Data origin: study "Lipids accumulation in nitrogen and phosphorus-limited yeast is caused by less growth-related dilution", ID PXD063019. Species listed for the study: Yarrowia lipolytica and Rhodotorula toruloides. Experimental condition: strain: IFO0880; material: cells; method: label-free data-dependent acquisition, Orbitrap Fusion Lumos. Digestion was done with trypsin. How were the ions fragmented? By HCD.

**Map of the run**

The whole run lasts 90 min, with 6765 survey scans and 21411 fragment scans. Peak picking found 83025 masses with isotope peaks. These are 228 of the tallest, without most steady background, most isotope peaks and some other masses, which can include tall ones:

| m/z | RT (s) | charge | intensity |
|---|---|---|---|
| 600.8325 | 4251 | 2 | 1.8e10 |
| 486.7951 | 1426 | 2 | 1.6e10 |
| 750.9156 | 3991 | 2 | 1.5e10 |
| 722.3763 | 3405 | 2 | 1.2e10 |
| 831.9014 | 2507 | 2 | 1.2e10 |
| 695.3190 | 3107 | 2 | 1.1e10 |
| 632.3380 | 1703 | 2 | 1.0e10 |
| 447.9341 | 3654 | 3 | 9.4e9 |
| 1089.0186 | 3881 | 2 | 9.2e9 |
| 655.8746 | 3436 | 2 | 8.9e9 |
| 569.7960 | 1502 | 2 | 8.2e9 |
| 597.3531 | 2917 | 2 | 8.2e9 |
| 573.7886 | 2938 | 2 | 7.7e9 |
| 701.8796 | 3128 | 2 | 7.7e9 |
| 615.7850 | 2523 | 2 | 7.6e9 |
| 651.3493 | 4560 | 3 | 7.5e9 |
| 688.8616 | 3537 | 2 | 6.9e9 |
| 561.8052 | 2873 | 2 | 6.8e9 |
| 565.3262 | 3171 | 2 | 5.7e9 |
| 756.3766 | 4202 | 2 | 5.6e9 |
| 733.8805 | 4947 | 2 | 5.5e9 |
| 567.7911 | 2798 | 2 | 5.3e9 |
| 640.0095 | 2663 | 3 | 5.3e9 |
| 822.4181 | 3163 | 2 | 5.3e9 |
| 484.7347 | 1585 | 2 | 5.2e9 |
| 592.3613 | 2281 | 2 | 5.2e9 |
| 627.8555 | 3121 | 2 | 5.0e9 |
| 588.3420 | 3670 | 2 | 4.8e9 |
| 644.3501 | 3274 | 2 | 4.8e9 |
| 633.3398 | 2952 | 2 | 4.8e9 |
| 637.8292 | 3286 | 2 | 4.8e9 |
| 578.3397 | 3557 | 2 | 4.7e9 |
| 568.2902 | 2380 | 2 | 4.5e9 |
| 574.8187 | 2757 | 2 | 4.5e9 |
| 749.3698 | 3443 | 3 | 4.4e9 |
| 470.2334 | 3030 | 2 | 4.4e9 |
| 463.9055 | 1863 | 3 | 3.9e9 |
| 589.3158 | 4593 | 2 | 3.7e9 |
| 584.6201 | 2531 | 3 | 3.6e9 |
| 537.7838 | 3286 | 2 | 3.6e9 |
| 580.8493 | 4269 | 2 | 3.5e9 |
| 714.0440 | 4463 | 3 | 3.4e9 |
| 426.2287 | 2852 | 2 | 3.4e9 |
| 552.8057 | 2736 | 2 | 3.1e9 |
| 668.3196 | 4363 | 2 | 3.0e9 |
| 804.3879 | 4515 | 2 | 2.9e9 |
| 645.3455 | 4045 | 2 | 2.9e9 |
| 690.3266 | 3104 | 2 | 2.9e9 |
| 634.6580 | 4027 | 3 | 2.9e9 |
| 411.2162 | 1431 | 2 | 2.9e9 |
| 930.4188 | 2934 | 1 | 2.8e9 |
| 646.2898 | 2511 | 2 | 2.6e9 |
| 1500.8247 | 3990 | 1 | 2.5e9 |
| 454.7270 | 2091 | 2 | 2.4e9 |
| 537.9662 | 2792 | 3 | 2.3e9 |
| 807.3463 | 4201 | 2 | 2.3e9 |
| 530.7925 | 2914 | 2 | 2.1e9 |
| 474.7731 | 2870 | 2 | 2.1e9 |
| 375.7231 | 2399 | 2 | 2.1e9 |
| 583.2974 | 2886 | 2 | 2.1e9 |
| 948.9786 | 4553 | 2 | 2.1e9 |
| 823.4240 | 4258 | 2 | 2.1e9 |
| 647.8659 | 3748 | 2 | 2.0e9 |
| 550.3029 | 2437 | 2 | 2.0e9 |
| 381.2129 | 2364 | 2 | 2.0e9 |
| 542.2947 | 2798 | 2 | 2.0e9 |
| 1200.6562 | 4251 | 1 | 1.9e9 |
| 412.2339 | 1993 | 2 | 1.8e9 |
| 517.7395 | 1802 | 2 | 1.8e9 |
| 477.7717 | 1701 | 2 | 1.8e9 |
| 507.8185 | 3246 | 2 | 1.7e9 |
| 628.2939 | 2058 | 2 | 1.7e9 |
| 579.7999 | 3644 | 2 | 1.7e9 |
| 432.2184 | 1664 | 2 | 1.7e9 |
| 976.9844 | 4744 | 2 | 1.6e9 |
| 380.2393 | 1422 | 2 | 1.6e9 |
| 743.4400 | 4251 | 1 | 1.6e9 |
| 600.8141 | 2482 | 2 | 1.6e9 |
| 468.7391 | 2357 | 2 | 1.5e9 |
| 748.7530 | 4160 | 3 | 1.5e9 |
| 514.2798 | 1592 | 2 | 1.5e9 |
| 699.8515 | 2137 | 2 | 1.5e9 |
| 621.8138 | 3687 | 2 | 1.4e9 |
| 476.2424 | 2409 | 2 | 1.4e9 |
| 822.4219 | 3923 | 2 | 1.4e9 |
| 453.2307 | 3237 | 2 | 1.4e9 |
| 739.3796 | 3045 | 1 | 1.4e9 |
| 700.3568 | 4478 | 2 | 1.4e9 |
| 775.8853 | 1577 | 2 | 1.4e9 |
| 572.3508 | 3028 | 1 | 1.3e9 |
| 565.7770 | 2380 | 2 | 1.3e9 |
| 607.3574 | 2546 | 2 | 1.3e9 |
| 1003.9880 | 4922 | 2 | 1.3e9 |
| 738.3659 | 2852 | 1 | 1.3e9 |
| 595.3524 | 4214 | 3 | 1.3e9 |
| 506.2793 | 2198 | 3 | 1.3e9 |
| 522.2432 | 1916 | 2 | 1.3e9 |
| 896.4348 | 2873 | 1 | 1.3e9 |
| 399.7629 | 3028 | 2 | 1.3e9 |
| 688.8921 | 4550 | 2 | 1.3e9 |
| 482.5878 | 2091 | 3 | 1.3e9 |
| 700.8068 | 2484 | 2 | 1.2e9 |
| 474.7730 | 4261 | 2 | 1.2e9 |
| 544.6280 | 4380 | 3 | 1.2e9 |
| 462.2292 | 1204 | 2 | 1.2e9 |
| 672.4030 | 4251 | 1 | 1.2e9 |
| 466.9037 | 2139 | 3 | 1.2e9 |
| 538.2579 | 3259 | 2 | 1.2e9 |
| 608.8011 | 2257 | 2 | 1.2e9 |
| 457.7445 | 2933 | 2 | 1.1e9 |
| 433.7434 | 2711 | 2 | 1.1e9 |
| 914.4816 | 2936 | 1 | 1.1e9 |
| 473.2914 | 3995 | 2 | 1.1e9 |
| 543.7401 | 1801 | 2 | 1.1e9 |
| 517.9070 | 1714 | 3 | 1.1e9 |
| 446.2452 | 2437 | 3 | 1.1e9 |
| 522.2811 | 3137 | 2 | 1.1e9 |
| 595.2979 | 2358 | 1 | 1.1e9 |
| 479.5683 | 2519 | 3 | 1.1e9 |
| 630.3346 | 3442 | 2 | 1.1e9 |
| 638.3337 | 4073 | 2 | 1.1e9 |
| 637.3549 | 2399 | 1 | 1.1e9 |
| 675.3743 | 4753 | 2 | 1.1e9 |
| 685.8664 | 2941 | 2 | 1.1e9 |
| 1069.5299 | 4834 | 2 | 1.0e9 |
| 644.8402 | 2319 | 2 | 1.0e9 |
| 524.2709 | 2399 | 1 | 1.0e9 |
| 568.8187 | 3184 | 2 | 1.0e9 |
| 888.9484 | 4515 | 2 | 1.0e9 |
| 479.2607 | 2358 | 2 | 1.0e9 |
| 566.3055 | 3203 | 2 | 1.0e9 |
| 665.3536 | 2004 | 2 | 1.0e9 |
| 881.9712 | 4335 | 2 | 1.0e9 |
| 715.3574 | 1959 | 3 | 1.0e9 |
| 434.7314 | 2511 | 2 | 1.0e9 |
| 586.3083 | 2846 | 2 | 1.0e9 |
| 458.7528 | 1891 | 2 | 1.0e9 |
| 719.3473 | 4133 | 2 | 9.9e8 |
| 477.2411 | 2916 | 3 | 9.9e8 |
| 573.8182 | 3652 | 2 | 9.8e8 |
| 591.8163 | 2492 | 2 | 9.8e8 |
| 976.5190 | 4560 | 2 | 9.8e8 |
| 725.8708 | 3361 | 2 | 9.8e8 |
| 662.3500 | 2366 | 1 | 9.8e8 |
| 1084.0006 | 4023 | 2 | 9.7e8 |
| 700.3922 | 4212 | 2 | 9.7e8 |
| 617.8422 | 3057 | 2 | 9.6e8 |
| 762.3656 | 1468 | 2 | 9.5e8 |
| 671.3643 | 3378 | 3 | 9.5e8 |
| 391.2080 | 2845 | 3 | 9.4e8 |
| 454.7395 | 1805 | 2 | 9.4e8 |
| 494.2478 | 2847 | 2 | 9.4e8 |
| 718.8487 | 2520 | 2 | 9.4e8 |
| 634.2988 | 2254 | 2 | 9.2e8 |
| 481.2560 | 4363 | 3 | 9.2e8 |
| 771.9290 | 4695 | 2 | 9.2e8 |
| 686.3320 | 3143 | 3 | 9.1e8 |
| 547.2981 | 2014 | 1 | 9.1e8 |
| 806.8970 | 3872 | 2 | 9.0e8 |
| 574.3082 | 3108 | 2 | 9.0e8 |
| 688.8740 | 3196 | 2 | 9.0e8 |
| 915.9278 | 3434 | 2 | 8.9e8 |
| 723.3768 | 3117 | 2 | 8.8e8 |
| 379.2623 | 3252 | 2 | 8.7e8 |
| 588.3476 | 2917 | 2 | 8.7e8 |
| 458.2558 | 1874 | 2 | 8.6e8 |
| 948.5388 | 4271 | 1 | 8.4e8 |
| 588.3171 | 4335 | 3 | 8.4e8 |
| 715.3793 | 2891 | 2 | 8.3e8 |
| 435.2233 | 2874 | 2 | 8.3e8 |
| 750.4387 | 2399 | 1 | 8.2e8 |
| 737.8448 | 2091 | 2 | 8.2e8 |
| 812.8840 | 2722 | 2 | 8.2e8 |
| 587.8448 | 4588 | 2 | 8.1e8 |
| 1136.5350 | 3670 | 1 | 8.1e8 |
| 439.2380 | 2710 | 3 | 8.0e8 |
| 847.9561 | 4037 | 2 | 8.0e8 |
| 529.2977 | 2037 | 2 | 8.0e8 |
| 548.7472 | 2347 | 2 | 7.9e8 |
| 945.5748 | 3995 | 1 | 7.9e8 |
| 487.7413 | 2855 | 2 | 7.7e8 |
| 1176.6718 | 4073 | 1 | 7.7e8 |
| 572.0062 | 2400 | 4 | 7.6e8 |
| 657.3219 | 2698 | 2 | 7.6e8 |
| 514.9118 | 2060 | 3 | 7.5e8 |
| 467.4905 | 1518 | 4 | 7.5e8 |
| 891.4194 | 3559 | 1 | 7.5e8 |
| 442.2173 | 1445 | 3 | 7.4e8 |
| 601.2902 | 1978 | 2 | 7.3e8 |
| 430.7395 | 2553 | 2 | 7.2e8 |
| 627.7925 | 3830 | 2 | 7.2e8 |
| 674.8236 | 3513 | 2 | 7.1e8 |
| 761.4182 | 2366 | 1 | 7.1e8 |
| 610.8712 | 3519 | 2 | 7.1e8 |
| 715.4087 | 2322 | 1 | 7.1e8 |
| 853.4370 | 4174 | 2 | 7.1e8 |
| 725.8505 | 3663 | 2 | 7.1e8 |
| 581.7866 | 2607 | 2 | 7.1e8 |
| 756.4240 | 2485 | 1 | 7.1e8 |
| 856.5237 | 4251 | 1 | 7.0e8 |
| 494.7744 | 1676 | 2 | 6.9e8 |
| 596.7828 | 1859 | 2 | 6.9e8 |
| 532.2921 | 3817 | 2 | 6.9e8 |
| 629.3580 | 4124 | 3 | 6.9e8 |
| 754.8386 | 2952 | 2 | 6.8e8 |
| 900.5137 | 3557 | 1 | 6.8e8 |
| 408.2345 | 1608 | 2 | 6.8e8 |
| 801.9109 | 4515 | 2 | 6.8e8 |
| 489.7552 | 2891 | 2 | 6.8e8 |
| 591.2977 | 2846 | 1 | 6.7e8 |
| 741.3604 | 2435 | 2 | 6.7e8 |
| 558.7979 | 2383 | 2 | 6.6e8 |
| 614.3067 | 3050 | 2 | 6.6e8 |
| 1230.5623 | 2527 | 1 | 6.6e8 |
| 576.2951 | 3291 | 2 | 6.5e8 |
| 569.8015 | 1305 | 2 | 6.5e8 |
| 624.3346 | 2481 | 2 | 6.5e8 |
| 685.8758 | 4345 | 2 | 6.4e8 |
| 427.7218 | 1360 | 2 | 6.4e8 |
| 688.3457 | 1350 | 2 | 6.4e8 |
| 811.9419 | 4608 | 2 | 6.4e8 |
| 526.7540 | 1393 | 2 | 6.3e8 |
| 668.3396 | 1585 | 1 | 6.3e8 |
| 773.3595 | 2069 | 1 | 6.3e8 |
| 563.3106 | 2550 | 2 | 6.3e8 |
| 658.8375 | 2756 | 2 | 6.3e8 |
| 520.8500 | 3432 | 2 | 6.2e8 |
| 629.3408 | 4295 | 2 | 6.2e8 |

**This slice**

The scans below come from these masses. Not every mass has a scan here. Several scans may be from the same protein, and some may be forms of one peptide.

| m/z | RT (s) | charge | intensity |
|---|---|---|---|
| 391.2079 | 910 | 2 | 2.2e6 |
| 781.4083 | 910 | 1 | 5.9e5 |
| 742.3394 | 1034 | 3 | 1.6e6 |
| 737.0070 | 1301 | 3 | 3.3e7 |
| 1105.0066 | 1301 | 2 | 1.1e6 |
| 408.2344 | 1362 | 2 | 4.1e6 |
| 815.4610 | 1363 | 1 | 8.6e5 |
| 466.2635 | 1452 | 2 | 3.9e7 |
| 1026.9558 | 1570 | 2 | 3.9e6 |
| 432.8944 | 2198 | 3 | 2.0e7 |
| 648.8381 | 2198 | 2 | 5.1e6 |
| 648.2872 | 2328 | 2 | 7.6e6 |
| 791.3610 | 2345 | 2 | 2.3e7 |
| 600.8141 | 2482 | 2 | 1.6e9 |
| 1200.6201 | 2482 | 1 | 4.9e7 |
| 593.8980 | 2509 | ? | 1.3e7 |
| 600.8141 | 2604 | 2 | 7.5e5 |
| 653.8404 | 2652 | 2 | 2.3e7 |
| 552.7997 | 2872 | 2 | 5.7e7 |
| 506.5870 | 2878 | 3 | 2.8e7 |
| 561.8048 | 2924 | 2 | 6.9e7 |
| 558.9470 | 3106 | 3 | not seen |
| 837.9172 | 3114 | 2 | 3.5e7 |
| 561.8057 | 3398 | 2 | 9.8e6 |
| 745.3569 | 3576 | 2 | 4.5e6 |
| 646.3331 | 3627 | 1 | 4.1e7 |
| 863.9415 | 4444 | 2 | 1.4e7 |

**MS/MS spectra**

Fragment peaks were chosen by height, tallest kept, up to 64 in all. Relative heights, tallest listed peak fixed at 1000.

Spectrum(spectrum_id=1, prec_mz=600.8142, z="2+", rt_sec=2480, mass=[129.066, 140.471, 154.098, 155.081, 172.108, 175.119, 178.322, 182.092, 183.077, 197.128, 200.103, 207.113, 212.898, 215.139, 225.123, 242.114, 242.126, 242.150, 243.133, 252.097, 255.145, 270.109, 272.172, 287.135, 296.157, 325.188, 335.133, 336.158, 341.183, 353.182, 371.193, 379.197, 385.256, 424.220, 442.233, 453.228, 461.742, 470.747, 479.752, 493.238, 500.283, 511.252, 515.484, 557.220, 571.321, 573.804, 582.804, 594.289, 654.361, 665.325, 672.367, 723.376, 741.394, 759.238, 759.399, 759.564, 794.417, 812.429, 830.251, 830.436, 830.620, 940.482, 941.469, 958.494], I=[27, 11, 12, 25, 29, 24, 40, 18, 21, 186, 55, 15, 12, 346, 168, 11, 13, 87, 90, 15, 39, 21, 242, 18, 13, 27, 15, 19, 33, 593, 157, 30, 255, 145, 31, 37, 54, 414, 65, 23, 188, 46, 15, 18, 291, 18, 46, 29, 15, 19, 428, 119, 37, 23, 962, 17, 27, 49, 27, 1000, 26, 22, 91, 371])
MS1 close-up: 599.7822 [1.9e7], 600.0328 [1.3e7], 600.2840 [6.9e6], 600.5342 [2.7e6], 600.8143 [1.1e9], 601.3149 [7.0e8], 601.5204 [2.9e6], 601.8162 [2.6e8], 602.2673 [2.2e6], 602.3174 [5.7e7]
Peak annotations:
ion	m/z
y1 +R	175.12
y2 +P	272.17
y3 +L	385.26
y4 +D	500.28
y5 +A	571.32
y6 +T	672.37
y7 +S	759.40
y8 +A	830.44
y9 +Q	958.49
y9(2+)	479.75
b2 +EL	243.13
b3 +Q	371.19
b4 +A	442.23
y2-17	255.15
y6-18	654.36
y7-18	741.39
y8-18	812.43
y9-18	940.48
y9-17	941.47
y9-18(2+)	470.75
b2-18	225.12
b3-18	353.18
b4-18	424.22
b5-18	511.25
a2	215.14
internal-QA-28	172.11
internal-QA	200.10
internal-LQ	242.15
internal-QAS	287.14
Likeliest peptide: ELQASTADLPR, probability 0.99

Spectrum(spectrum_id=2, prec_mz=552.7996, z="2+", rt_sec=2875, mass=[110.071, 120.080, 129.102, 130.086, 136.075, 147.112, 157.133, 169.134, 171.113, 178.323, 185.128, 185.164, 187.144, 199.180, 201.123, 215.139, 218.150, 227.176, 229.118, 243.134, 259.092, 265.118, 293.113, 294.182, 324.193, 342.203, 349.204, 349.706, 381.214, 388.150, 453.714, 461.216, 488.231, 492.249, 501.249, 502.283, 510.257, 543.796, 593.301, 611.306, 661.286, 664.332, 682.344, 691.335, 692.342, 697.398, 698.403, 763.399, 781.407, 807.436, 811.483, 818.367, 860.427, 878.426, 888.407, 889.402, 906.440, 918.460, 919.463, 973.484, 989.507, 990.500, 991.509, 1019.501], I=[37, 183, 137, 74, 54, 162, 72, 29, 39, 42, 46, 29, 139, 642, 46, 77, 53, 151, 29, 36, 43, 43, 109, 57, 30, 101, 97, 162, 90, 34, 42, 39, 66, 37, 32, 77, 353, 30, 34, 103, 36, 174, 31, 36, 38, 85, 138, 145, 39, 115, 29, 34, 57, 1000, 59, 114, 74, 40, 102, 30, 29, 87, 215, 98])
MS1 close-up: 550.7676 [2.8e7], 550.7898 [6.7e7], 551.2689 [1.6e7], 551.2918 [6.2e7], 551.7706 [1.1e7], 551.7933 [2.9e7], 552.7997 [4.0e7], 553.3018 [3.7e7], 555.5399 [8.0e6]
Peak annotations: -
Likeliest peptide: unidentified

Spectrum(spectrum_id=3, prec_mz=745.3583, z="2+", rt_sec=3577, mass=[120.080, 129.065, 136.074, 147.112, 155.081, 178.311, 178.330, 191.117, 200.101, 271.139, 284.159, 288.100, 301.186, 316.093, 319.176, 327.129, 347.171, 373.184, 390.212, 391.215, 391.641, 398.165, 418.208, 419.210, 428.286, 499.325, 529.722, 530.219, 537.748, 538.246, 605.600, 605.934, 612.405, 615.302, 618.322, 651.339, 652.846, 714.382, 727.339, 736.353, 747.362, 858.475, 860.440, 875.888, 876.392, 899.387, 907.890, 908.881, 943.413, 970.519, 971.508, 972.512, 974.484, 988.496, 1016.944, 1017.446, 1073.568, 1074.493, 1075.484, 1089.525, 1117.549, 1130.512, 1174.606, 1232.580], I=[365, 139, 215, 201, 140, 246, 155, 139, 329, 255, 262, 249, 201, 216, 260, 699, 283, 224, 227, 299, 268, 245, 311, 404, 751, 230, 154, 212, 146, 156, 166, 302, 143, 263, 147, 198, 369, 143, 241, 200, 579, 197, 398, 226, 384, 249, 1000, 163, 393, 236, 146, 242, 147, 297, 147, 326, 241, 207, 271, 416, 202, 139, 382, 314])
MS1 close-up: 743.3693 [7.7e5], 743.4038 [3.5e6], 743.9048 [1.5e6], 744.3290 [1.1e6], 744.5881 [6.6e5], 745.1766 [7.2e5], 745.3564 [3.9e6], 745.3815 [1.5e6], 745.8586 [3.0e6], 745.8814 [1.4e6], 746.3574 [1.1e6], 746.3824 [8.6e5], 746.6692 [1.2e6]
Peak annotations:
ion	m/z
y5	618.32
y6 +E	747.36
y7 +I	860.44
y8 +Q	988.50
y9 +E	1117.55
y10 +D	1232.58
prec-18(2+)	736.35
Likeliest peptide: GSIDEQIENTLDR, probability 0.45; or GSLDEQIENTLDR, probability 0.45
These differ only by I and L, which have the same mass.

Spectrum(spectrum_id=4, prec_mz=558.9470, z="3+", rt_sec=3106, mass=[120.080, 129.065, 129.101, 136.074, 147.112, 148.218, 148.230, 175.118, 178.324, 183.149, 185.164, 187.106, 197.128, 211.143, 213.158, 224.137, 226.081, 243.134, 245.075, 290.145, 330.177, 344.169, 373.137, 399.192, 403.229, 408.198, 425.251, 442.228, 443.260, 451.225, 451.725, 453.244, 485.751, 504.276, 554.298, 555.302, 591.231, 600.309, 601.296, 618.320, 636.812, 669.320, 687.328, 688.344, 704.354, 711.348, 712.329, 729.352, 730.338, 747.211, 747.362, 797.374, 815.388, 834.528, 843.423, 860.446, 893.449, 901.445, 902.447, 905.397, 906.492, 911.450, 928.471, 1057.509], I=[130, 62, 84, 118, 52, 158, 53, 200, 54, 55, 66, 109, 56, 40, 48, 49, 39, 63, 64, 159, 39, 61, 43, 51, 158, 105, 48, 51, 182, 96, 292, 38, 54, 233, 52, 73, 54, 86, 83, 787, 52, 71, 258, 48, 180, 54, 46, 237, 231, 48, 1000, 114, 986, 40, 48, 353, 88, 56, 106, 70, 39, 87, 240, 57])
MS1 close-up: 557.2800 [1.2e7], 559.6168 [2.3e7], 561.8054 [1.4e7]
Peak annotations:
ion	m/z
y1 +R	175.12
y2 +D	290.15
y3 +L	403.23
y4 +T	504.28
y5 +N	618.32
y6 +E	747.36
y7 +I	860.45
b4	330.18
b5 +I	443.26
b7 +DE	687.33
b7(2+)	344.17
b8 +Q	815.39
b8(2+)	408.20
b9 +I	928.47
b10 +E	1057.51
b12(2+) +NT	636.81
y5-18	600.31
y5-17	601.30
y6-18	729.35
y6-17	730.34
y7-17	843.42
y8-18(2+)	485.75
b5-18	425.25
b7-18	669.32
b8-18	797.37
b8-18(2+)	399.19
b9-17	911.45
internal-IE	243.13
internal-DE	245.08
internal-DEQ	373.14
Likeliest peptide: KGGSIDEQIENTLDR, probability 0.50; or KGGSLDEQIENTLDR, probability 0.50
These differ only by I and L, which have the same mass.

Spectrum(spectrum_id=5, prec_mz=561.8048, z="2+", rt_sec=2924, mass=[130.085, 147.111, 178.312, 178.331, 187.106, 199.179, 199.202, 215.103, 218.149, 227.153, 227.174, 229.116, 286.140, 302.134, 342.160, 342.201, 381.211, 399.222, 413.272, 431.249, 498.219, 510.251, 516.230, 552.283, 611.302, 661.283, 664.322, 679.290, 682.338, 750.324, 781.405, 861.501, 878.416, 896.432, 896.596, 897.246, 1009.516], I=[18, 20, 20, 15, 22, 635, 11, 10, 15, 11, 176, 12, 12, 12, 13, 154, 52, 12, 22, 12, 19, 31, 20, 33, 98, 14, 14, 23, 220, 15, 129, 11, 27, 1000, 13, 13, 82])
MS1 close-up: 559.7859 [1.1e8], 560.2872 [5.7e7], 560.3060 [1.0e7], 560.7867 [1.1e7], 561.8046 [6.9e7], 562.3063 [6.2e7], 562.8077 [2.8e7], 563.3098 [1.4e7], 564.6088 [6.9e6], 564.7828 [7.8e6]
Peak annotations:
ion	m/z
y1 +K	147.11
y2 +A	218.15
y3 +Y	381.21
y4 +E	510.25
y5 +T	611.30
y6 +A	682.34
y7 +V	781.41
y8 +D	896.43
y9 +I	1009.52
b2 +LI	227.17
b3 +D	342.20
y1-17	130.09
y6-18	664.32
y8-18	878.42
a2	199.18
internal-DV-28	187.11
internal-DV	215.10
internal-ID	229.12
internal-DVA	286.14
internal-ATE	302.13
internal-IDVA	399.22
Likeliest peptide: LIDVATEYAK, probability 0.99

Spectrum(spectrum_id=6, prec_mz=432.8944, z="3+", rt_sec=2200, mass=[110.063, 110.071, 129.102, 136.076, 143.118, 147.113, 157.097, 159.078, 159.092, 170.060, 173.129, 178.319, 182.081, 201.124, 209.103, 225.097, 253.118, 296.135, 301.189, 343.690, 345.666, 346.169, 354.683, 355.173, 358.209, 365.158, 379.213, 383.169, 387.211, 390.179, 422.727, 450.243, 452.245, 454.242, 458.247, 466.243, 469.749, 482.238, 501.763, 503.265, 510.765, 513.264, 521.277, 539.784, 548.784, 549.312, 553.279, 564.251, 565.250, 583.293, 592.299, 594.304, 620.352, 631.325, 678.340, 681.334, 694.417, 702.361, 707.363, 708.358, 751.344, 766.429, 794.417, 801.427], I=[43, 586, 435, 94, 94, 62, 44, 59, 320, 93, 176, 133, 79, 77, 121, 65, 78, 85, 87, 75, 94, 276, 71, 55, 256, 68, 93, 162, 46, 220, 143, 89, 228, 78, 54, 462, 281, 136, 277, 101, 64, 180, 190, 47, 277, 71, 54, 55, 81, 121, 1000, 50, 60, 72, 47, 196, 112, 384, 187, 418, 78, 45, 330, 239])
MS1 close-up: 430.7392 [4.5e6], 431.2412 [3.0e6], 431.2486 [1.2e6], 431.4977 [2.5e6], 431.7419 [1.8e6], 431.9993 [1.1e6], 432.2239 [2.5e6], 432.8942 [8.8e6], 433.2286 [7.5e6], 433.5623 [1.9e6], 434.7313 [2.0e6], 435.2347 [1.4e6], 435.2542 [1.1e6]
Peak annotations:
ion	m/z
y1 +Y	182.08
y2 +A	253.12
y3 +H	390.18
y4 +I	503.27
y5 +Q	631.33
y6 +A	702.36
y7 +V	801.43
y8(2+) +H	469.75
y9(2+) +S	513.26
y10(2+) +A	548.78
y11(2+) +S	592.30
b2 +LS	201.12
b8	794.42
y10-18(2+)	539.78
y11-18(2+)	583.29
a2	173.13
a8	766.43
internal-SA	159.08
internal-HA	209.10
internal-SH	225.10
internal-ASH	296.14
internal-QIH	379.21
internal-SASH	383.17
Imm-H	110.07
Imm-Y	136.08
Likeliest peptide: LSASHVAQIHAY, probability 0.99

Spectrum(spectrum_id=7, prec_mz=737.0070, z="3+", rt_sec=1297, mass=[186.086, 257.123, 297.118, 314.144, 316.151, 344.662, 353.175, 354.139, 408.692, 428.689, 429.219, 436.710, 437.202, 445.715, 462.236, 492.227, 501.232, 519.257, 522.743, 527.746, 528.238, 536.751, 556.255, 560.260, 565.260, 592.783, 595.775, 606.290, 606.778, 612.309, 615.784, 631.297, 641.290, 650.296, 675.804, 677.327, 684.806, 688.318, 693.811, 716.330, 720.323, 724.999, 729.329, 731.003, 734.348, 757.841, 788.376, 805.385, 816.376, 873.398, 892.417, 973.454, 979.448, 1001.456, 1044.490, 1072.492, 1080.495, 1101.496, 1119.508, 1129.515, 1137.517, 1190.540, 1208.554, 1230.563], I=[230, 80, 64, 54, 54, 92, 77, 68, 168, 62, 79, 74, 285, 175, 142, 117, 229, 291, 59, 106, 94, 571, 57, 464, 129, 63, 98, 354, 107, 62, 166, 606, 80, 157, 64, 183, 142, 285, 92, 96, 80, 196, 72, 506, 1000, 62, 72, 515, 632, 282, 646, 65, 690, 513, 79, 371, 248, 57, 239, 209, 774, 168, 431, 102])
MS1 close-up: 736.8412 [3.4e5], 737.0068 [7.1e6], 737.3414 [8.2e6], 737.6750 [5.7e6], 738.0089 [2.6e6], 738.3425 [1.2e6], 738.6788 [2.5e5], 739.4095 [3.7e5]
Peak annotations:
ion	m/z
y4	462.24
y5 +G	519.26
y6 +S	606.29
y7 +A	677.33
y8 +G	734.35
y9 +A	805.39
y10 +S	892.42
y11 +S	979.45
y12 +T	1080.50
y13 +G	1137.52
y14 +A	1208.55
b4	429.22
b5 +M	560.26
b6 +A	631.30
b6(2+)	316.15
b7 +G	688.32
b7(2+)	344.66
b8 +Q	816.38
b8(2+)	408.69
b9 +G	873.40
b9(2+)	437.20
b10 +Q	1001.46
b10(2+)	501.23
b11 +A	1072.49
b11(2+)	536.75
b12 +G	1129.52
b12(2+)	565.26
b13 +T	1230.56
b13(2+)	615.78
y13-18	1119.51
y14-18	1190.54
y14-18(2+)	595.78
b9-17(2+)	428.69
b10-18(2+)	492.23
b11-18(2+)	527.75
b11-17(2+)	528.24
b12-18(2+)	556.26
b13-18(2+)	606.78
b14-18(2+)	650.30
b15-18(2+)	693.81
b16-18(2+)	729.33
b17-18(2+)	757.84
a8	788.38
a10	973.45
prec-18(3+)	731.00
internal-AN	186.09
internal-AGQ	257.12
internal-QGQ	314.14
Likeliest peptide: RANSMAGQGQAGTSSAGASGPSMK, probability 0.99

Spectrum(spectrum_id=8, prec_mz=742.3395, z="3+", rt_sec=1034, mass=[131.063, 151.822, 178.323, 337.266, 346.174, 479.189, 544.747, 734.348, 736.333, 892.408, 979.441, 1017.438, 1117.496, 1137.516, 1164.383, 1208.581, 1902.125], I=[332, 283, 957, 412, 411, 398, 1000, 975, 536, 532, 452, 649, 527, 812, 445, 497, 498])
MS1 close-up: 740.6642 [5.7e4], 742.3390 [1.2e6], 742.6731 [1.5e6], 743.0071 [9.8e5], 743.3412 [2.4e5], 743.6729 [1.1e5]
Compared with scan 7, the neutral mass is about 16.00 Da heavier. Shared peaks include that scan's y8, y10, y11, y13 and y14. Shifted by that mass, divided by the ion's charge: that scan's b10 to 1017.44, b11(2+) to 544.75.
Peak annotations:
ion	m/z
y8	734.35
y10 +SA	892.41
y11 +S	979.44
y13 +GT	1137.52
y14 +A	1208.58
b10	1017.44
b11(2+) +A	544.75
prec-18(3+)	736.33
Likeliest peptide: RANSM[+15.9949]AGQGQAGTSSAGASGPSMK, probability 0.60

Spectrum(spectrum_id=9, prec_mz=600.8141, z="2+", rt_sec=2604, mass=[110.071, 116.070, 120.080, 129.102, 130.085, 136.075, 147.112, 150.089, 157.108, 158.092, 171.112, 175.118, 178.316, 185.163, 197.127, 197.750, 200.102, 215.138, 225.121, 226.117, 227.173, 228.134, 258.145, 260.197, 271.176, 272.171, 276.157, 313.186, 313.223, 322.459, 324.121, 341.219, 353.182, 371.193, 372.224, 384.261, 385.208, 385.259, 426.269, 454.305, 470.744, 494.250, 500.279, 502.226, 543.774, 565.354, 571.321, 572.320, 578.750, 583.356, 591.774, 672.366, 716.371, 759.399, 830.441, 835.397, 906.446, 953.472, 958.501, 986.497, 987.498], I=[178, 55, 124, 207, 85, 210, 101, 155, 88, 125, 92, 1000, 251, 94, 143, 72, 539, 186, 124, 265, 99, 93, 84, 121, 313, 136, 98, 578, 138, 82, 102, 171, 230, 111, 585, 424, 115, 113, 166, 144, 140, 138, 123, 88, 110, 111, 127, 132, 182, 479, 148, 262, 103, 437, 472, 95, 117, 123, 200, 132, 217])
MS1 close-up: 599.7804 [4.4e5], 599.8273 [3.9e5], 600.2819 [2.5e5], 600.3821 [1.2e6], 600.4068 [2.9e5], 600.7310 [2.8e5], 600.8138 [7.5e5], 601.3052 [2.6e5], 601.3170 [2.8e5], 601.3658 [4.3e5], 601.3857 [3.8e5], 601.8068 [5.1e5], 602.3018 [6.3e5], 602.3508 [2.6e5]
The same precursor as scan 1, but 2 min later. The peaks in common include scan 1's y2, y3, y4, y5, y6, y7, y8 and y9.
Peak annotations:
ion	m/z
y1 +R	175.12
y2 +P	272.17
y3 +L	385.26
y4 +D	500.28
y5 +A	571.32
y6 +T	672.37
y7 +S	759.40
y8 +A	830.44
y9 +Q	958.50
b3 +ELQ	371.19
y1-18	157.11
y1-17	158.09
y9-18(2+)	470.74
b2-18	225.12
b3-18	353.18
a2	215.14
internal-LQA	313.19
Likeliest peptide: ELQASTADLPR, probability 0.99

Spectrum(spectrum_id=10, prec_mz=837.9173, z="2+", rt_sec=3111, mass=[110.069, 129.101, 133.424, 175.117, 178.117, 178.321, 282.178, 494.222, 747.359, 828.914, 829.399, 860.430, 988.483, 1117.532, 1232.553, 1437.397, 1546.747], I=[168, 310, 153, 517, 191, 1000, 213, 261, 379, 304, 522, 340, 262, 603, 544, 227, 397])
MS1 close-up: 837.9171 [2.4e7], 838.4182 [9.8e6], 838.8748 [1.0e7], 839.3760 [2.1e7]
Peak annotations:
ion	m/z
y1 +R	175.12
y6	747.36
y7 +I	860.43
y8 +Q	988.48
y9 +E	1117.53
y10 +D	1232.55
y14	1546.75
prec-18(2+)	828.91
prec-17(2+)	829.40
Likeliest peptide: KGGSIDEQIENTLDR, probability 0.45; or KGGSLDEQIENTLDR, probability 0.45
These differ only by I and L, which have the same mass.

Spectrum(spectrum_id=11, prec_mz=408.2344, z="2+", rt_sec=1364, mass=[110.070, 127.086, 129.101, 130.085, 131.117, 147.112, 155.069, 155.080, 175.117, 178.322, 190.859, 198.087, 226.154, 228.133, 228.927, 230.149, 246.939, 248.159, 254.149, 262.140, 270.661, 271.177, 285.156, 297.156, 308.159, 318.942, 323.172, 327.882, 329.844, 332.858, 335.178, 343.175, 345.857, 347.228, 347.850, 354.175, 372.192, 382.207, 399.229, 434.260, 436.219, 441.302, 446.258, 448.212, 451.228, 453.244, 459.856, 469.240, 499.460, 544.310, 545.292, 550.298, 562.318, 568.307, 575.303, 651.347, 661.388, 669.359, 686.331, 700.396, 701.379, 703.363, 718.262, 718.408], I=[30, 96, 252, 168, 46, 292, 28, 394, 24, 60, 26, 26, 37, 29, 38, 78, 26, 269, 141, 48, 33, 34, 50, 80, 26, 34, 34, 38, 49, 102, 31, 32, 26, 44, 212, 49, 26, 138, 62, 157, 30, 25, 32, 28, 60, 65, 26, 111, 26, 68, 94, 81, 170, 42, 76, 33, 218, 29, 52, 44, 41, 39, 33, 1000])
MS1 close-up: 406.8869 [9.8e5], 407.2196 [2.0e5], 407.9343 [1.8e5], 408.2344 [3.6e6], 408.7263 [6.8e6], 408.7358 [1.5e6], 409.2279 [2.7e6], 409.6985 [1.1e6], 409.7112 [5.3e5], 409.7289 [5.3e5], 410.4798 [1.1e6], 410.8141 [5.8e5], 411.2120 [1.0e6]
Peak annotations:
ion	m/z
y1 +K	147.11
y2 +T	248.16
y3 +V	347.23
y4 +S	434.26
y5 +Q	562.32
y6 +V	661.39
y7 +G	718.41
b2 +PG	155.08
b3 +V	254.15
b4 +Q	382.21
b5 +S	469.24
b6 +V	568.31
b7 +T	669.36
y1-18	129.10
y1-17	130.09
y2-18	230.15
y5-18	544.31
y5-17	545.29
y7-18	700.40
y7-17	701.38
b5-18	451.23
b6-18	550.30
b7-18	651.35
a2	127.09
a3	226.15
prec-18(2+)	399.23
internal-VQ	228.13
internal-GVQ	285.16
Likeliest peptide: PGVQSVTK, probability 0.99

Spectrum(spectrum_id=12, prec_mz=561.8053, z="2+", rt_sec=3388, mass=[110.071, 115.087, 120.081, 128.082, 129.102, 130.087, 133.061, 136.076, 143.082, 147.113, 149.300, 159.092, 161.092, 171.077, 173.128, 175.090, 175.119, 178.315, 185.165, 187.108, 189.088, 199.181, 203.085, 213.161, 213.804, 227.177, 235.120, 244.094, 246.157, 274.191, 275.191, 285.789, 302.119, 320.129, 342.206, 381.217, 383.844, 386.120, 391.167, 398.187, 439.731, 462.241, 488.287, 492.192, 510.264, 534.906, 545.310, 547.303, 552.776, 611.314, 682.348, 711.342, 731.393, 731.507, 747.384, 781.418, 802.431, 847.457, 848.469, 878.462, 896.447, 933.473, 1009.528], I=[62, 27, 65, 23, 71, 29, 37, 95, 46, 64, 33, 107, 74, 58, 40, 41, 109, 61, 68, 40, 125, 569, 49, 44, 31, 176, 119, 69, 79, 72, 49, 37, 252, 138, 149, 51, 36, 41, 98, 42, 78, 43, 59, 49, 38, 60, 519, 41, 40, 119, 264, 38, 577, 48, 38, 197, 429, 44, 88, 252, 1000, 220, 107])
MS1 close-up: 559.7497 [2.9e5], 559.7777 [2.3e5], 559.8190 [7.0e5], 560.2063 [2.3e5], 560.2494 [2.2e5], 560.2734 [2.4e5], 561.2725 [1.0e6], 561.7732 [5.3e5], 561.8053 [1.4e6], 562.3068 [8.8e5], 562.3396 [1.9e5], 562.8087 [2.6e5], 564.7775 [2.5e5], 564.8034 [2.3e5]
The same precursor as scan 5, but 8 min later. The peaks in common include scan 5's y1, y3, y4, y5, y6, y7, y8 and y9.
Peak annotations:
ion	m/z
y1 +K	147.11
y3 +YA	381.22
y4 +E	510.26
y5 +T	611.31
y6 +A	682.35
y7 +V	781.42
y8 +D	896.45
y9 +I	1009.53
b2 +LI	227.18
b3 +D	342.21
y1-18	129.10
y1-17	130.09
a2	199.18
Imm-Y	136.08
Likeliest peptide: LIDVATEYAK, probability 0.99

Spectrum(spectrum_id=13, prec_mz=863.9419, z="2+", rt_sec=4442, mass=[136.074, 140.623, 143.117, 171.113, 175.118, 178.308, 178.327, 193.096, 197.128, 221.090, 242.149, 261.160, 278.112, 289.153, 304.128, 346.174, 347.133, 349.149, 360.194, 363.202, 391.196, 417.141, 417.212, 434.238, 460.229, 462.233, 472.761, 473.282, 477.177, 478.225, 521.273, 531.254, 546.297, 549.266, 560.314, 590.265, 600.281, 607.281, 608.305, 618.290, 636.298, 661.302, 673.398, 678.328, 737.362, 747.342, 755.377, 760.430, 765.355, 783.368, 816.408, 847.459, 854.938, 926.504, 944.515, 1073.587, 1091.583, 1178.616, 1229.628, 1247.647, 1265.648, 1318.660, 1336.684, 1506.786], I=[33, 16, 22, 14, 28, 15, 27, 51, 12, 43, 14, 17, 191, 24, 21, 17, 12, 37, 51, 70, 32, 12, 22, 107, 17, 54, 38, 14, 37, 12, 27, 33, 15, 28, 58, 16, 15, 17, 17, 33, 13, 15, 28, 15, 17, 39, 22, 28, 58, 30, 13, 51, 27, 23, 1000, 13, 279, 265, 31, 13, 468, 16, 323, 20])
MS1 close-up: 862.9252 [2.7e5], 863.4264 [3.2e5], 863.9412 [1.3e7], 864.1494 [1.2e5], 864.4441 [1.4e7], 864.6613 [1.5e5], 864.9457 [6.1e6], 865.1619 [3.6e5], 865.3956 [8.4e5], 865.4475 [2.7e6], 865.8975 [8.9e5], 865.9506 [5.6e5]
Peak annotations:
ion	m/z
y1 +R	175.12
y3 +NA	360.19
y4 +L	473.28
y5 +S	560.31
y6 +L	673.40
y7 +S	760.43
y8 +S	847.46
y9 +P	944.52
y9(2+)	472.76
y10 +F	1091.58
y10(2+)	546.30
y11 +S	1178.62
y12 +S	1265.65
y13 +A	1336.68
y15 +GL	1506.79
b2 +GY	221.09
b3 +G	278.11
b4 +L	391.20
b5 +A	462.23
b6 +S	549.27
b7 +S	636.30
b8 +F	783.37
y9-18	926.50
y12-18	1247.65
b6-18	531.25
b7-18	618.29
b8-18	765.36
a2	193.10
a4	363.20
a5	434.24
a6	521.27
a7	608.31
a8	755.38
prec-18(2+)	854.94
internal-GL-28	143.12
internal-GL	171.11
internal-GLA	242.15
Imm-Y	136.07
Likeliest peptide: GYGLASSFPSSLSLNAR, probability 0.99

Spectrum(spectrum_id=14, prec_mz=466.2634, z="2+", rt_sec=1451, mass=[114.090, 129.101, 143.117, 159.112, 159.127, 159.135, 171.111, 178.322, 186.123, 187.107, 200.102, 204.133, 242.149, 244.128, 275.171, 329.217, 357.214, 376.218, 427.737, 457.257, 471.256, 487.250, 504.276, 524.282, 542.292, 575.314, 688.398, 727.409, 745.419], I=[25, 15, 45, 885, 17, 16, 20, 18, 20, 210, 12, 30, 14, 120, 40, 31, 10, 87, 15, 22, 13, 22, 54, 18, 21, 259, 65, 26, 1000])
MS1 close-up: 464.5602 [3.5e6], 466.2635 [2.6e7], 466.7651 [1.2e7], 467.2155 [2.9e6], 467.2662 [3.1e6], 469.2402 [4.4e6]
Peak annotations:
ion	m/z
y2 +GK	204.13
y3 +A	275.17
y4 +T	376.22
y5 +Q	504.28
y6 +A	575.31
y7 +L	688.40
y8 +G	745.42
b2 +SV	187.11
b3 +G	244.13
b4 +L	357.21
y1-18	129.10
y2-18	186.12
y5-17	487.25
y8-18	727.41
a2	159.11
a4	329.22
prec-18(2+)	457.26
internal-GL-28	143.12
internal-GL	171.11
internal-AQ	200.10
internal-GLA	242.15
Likeliest peptide: SVGLAQTAGK, probability 0.99

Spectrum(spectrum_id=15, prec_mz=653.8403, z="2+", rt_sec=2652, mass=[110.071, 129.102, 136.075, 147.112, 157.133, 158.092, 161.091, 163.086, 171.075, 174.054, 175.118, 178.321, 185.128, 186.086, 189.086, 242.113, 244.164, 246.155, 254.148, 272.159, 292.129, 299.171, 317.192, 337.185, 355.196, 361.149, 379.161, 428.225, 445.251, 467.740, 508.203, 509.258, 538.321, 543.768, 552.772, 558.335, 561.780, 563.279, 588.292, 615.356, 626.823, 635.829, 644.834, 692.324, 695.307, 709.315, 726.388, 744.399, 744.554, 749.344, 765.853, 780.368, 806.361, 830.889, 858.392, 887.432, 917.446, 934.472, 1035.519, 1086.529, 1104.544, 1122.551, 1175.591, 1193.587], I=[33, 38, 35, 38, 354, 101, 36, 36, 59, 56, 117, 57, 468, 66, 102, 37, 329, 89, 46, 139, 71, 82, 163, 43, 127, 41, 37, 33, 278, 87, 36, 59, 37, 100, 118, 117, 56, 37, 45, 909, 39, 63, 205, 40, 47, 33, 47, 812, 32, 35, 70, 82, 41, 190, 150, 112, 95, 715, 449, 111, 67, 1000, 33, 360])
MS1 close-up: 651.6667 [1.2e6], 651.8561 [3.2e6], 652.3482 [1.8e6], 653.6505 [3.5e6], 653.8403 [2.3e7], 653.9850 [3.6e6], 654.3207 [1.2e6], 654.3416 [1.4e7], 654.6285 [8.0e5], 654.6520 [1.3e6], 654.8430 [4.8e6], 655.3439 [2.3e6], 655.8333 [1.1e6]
Peak annotations:
ion	m/z
y1 +R	175.12
y2 +A	246.16
y3 +A	317.19
y4 +Q	445.25
y5 +I	558.34
y6 +G	615.36
y7 +E	744.40
y8 +W[+3.9949]	934.47
y8(2+)	467.74
y9 +T	1035.52
y10 +S	1122.55
y10(2+)	561.78
y11 +A	1193.59
b2 +IA	185.13
b3 +S	272.16
b5 +TW[+3.9949]	563.28
b6 +E	692.32
b7 +G	749.34
y1-17	158.09
y4-17	428.23
y7-18	726.39
y8-17	917.45
y9-18(2+)	509.26
y10-18	1104.54
y10-18(2+)	552.77
y11-18(2+)	588.29
b3-18	254.15
b4-18	355.20
a2	157.13
a3	244.16
prec-18(2+)	644.83
internal-ST-28	161.09
internal-ST-18	171.08
internal-ST	189.09
internal-TW[+3.9949]	292.13
internal-GIQ	299.17
internal-STW[+3.9949]-18	361.15
internal-STW[+3.9949]	379.16
internal-STW[+3.9949]E	508.20
Likeliest peptide: IASTW[+3.9949]EGIQAAR, probability 0.90

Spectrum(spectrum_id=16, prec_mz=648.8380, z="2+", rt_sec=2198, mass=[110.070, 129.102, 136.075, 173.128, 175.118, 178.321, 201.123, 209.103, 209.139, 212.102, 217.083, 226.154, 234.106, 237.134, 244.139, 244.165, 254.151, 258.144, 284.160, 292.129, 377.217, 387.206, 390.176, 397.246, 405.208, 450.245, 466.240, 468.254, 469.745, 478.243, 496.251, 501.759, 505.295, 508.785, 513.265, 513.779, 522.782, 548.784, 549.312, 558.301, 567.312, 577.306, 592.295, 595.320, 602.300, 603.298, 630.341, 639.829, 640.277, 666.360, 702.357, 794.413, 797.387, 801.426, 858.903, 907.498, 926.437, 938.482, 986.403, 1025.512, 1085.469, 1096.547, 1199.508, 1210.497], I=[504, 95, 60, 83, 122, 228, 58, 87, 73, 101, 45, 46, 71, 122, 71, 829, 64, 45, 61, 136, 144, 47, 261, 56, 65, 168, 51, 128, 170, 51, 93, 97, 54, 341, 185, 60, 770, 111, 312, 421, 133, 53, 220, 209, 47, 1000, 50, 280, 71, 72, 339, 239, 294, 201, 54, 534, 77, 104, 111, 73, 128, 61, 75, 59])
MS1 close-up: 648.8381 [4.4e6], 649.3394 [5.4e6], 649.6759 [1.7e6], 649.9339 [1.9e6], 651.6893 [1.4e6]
The same neutral mass as scan 6, in a different charge state and at about the same time. Shared peaks include scan 6's b8, y3, y6, y7, y8(2+), y9(2+), y10(2+) and y11(2+).
Peak annotations:
ion	m/z
y3 +HAY	390.18
y6 +AQI	702.36
y7 +V	801.43
y8 +H	938.48
y8(2+)	469.75
y9 +S	1025.51
y9(2+)	513.27
y10 +A	1096.55
y10(2+)	548.78
y11(2+) +S	592.30
b2 +LS	201.12
b5 +ASH	496.25
b6 +V	595.32
b7 +A	666.36
b8 +Q	794.41
b9 +I	907.50
b10(2+) +H	522.78
b11(2+) +A	558.30
b3-18	254.15
b5-18	478.24
b6-18	577.31
b10-18(2+)	513.78
a2	173.13
a3	244.17
a5	468.25
prec-18(2+)	639.83
internal-HA	209.10
internal-HV-28	209.14
internal-HV	237.13
internal-AQIH	450.25
Imm-H	110.07
Imm-Y	136.08
Likeliest peptide: LSASHVAQIHAY, probability 0.99

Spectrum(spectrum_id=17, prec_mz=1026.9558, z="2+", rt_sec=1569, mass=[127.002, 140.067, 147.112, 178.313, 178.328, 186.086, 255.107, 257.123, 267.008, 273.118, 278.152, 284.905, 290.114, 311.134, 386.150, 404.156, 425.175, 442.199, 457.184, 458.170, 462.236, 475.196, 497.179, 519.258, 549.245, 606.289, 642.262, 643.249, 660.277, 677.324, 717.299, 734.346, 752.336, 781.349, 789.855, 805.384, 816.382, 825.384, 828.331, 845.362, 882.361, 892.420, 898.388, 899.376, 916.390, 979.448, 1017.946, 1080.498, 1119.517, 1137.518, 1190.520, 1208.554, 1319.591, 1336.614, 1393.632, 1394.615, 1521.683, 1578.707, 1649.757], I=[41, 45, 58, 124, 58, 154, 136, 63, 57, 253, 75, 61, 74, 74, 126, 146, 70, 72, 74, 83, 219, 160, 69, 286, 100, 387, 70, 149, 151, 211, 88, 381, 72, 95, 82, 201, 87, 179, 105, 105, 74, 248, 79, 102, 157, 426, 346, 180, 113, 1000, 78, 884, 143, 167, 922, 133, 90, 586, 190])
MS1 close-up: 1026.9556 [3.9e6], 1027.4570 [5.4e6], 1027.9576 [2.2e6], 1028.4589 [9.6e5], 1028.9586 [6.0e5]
Relative to scan 7, this peptide measures about 156.10 Da lighter. Recurring here: that scan's y7, y8, y9, y10, y11, y12, y13 and y14. Moved by the same mass: scan 7's b4 to 273.12 (b3 here), b5 to 404.16 (b4 here), b6 to 475.20 (b5 here), b8 to 660.28 (b7 here), b9 to 717.30 (b8 here).
Peak annotations:
ion	m/z
y1 +K	147.11
y2 +M	278.15
y4 +PS	462.24
y5 +G	519.26
y6 +S	606.29
y7 +A	677.32
y8 +G	734.35
y9 +A	805.38
y10 +S	892.42
y11 +S	979.45
y12 +T	1080.50
y13 +G	1137.52
y14 +A	1208.55
y15 +Q	1336.61
y16 +G	1393.63
y17 +Q	1521.68
y18 +G	1578.71
y18(2+)	789.86
y19 +A	1649.76
y19(2+)	825.38
b2 +AN	186.09
b3 +S	273.12
b4 +M	404.16
b5 +A	475.20
b7 +GQ	660.28
b8 +G	717.30
b9 +Q	845.36
b10 +A	916.39
y13-18	1119.52
y17-18(2+)	752.34
y18-17(2+)	781.35
y19-18(2+)	816.38
b3-18	255.11
b4-18	386.15
b5-18	457.18
b5-17	458.17
b7-18	642.26
b7-17	643.25
b9-17	828.33
b10-18	898.39
b10-17	899.38
prec-18(2+)	1017.95
internal-AGQ	257.12
internal-SMA	290.11
Likeliest peptide: ANSMAGQGQAGTSSAGASGPSMK, probability 0.99

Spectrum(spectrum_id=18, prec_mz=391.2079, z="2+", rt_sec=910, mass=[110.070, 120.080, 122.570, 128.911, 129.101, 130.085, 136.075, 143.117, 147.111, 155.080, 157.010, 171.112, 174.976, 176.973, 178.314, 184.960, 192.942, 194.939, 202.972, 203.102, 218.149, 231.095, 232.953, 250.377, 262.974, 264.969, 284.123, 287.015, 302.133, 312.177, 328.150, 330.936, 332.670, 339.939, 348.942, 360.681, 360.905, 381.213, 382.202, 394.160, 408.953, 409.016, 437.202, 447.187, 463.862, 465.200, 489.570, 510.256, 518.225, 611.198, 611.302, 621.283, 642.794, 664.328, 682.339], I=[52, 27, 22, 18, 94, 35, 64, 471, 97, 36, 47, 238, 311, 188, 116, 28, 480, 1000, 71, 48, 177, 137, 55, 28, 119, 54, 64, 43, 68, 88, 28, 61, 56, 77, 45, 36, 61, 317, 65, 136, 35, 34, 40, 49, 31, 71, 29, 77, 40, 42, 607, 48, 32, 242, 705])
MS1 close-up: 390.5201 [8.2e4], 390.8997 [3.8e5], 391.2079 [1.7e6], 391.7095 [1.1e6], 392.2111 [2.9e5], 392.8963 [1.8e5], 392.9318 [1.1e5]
Compared with scan 5, the neutral mass is about 341.19 Da lighter. The peaks in common include that scan's y1, y2, y3, y4, y5 and y6.
Peak annotations:
ion	m/z
y1 +K	147.11
y2 +A	218.15
y3 +Y	381.21
y4 +E	510.26
y5 +T	611.30
y6 +A	682.34
b2 +VA	171.11
y1-18	129.10
y1-17	130.09
y6-18	664.33
y6-18(2+)	332.67
a2	143.12
prec-18(2+)	382.20
internal-TE-28	203.10
internal-TE	231.10
internal-ATE-18	284.12
internal-ATE	302.13
internal-TEY	394.16
internal-ATEY	465.20
Imm-Y	136.08
Likeliest peptide: VATEYAK, probability 0.99

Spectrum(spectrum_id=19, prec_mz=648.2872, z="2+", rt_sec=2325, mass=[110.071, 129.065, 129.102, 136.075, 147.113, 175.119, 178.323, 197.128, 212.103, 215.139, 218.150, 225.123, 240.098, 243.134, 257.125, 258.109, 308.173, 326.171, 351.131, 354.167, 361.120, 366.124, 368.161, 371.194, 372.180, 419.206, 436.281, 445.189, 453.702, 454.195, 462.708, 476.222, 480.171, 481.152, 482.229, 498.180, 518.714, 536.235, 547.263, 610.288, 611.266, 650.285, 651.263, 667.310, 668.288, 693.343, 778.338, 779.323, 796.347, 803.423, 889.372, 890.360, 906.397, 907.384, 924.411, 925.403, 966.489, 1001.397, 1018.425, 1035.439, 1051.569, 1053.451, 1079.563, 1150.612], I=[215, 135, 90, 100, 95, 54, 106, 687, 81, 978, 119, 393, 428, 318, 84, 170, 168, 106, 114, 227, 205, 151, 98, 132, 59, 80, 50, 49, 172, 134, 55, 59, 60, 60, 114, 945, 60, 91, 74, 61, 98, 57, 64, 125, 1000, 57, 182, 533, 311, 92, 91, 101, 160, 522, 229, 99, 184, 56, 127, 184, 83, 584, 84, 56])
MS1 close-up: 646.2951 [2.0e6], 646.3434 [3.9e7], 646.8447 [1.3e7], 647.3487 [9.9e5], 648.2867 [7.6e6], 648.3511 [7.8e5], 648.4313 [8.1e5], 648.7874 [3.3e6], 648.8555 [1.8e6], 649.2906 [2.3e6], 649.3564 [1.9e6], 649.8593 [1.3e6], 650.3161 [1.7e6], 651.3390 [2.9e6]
Peak annotations:
ion	m/z
y2 +C[+125.0477]N	361.12
y3 +H	498.18
y4 +I	611.27
y5 +G	668.29
y6 +Q	796.35
y7 +Q	924.41
y7(2+)	462.71
y8 +E	1053.45
b2 +EL	243.13
b3 +E	372.18
y3-18	480.17
y3-17	481.15
y5-17	651.26
y6-17	779.32
y7-17	907.38
y7-17(2+)	454.20
y8-18	1035.44
y8-17(2+)	518.71
b2-18	225.12
b3-18	354.17
b4-18	482.23
b5-18	610.29
b6-18	667.31
a2	215.14
internal-EQ-18	240.10
internal-QQ	257.13
internal-EQ	258.11
internal-GIH	308.17
internal-HC[+125.0477]	366.12
internal-LEQ	371.19
internal-GIHC[+125.0477]	536.24
Imm-H	110.07
Likeliest peptide: ELEQQGIHC[+125.0477]N, probability 0.99

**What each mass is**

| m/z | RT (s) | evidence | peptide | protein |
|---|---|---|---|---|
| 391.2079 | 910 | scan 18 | VATEYAK | Transaldolase (A0A0K3CNM1) |
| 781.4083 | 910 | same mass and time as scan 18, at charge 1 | VATEYAK | Transaldolase (A0A0K3CNM1) |
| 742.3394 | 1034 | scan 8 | RANSM[+15.9949]AGQGQAGTSSAGASGPSMK (uncertain) | Transaldolase (A0A0K3CNM1), if the peptide is right |
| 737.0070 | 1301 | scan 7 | RANSMAGQGQAGTSSAGASGPSMK | Transaldolase (A0A0K3CNM1) |
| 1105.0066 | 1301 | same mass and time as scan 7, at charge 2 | RANSMAGQGQAGTSSAGASGPSMK | Transaldolase (A0A0K3CNM1) |
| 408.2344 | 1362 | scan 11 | PGVQSVTK | Transaldolase (A0A0K3CNM1) |
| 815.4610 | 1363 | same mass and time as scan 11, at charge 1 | PGVQSVTK | Transaldolase (A0A0K3CNM1) |
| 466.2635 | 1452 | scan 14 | SVGLAQTAGK | Signal recognition particle subunit SRP68 (A0A0K3CEU5) |
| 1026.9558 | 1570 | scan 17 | ANSMAGQGQAGTSSAGASGPSMK | Transaldolase (A0A0K3CNM1) |
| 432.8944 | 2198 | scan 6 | LSASHVAQIHAY | Signal recognition particle subunit SRP68 (A0A0K3CEU5) |
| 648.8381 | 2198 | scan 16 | LSASHVAQIHAY | Signal recognition particle subunit SRP68 (A0A0K3CEU5) |
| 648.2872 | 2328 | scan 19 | ELEQQGIHC[+125.0477]N | Transaldolase (A0A0K3CNM1) |
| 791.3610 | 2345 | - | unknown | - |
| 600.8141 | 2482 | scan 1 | ELQASTADLPR | Transaldolase (A0A0K3CNM1) |
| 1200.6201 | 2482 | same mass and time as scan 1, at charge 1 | ELQASTADLPR | Transaldolase (A0A0K3CNM1) |
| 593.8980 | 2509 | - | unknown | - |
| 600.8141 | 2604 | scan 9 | ELQASTADLPR | Transaldolase (A0A0K3CNM1) |
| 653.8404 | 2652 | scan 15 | IASTW[+3.9949]EGIQAAR | Transaldolase (A0A0K3CNM1) |
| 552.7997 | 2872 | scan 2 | unknown | - |
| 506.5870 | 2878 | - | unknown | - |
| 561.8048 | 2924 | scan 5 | LIDVATEYAK | Transaldolase (A0A0K3CNM1) |
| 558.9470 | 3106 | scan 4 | KGGSIDEQIENTLDR (I or L uncertain) | Transaldolase (A0A0K3CNM1) |
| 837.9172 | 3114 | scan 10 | KGGSIDEQIENTLDR (I or L uncertain) | Transaldolase (A0A0K3CNM1) |
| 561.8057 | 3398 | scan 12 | LIDVATEYAK | Transaldolase (A0A0K3CNM1) |
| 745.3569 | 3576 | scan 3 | GSIDEQIENTLDR (I or L uncertain) | Transaldolase (A0A0K3CNM1) |
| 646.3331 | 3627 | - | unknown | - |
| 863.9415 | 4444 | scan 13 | GYGLASSFPSSLSLNAR | Signal recognition particle subunit SRP68 (A0A0K3CEU5) |

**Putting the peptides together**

- Scans 1, 3, 4, 5, 7, 9, 10, 11, 12, 15, 17, 18 and 19: 10 peptides of Transaldolase (FGENESH: predicted gene_12.96, A0A0K3CNM1). These scans cover residues 134-157, 1073-1082, 1084-1098, 1155-1176, 1223-1230 and 1273-1283 of its 1345 residues. Scan 8 may belong here too.
- Scans 6, 13, 14 and 16: 3 peptides of Signal recognition particle subunit SRP68 (FGENESH: predicted gene_6.246, A0A0K3CEU5). These scans cover residues 47-56, 137-148 and 479-495 of its 670 residues.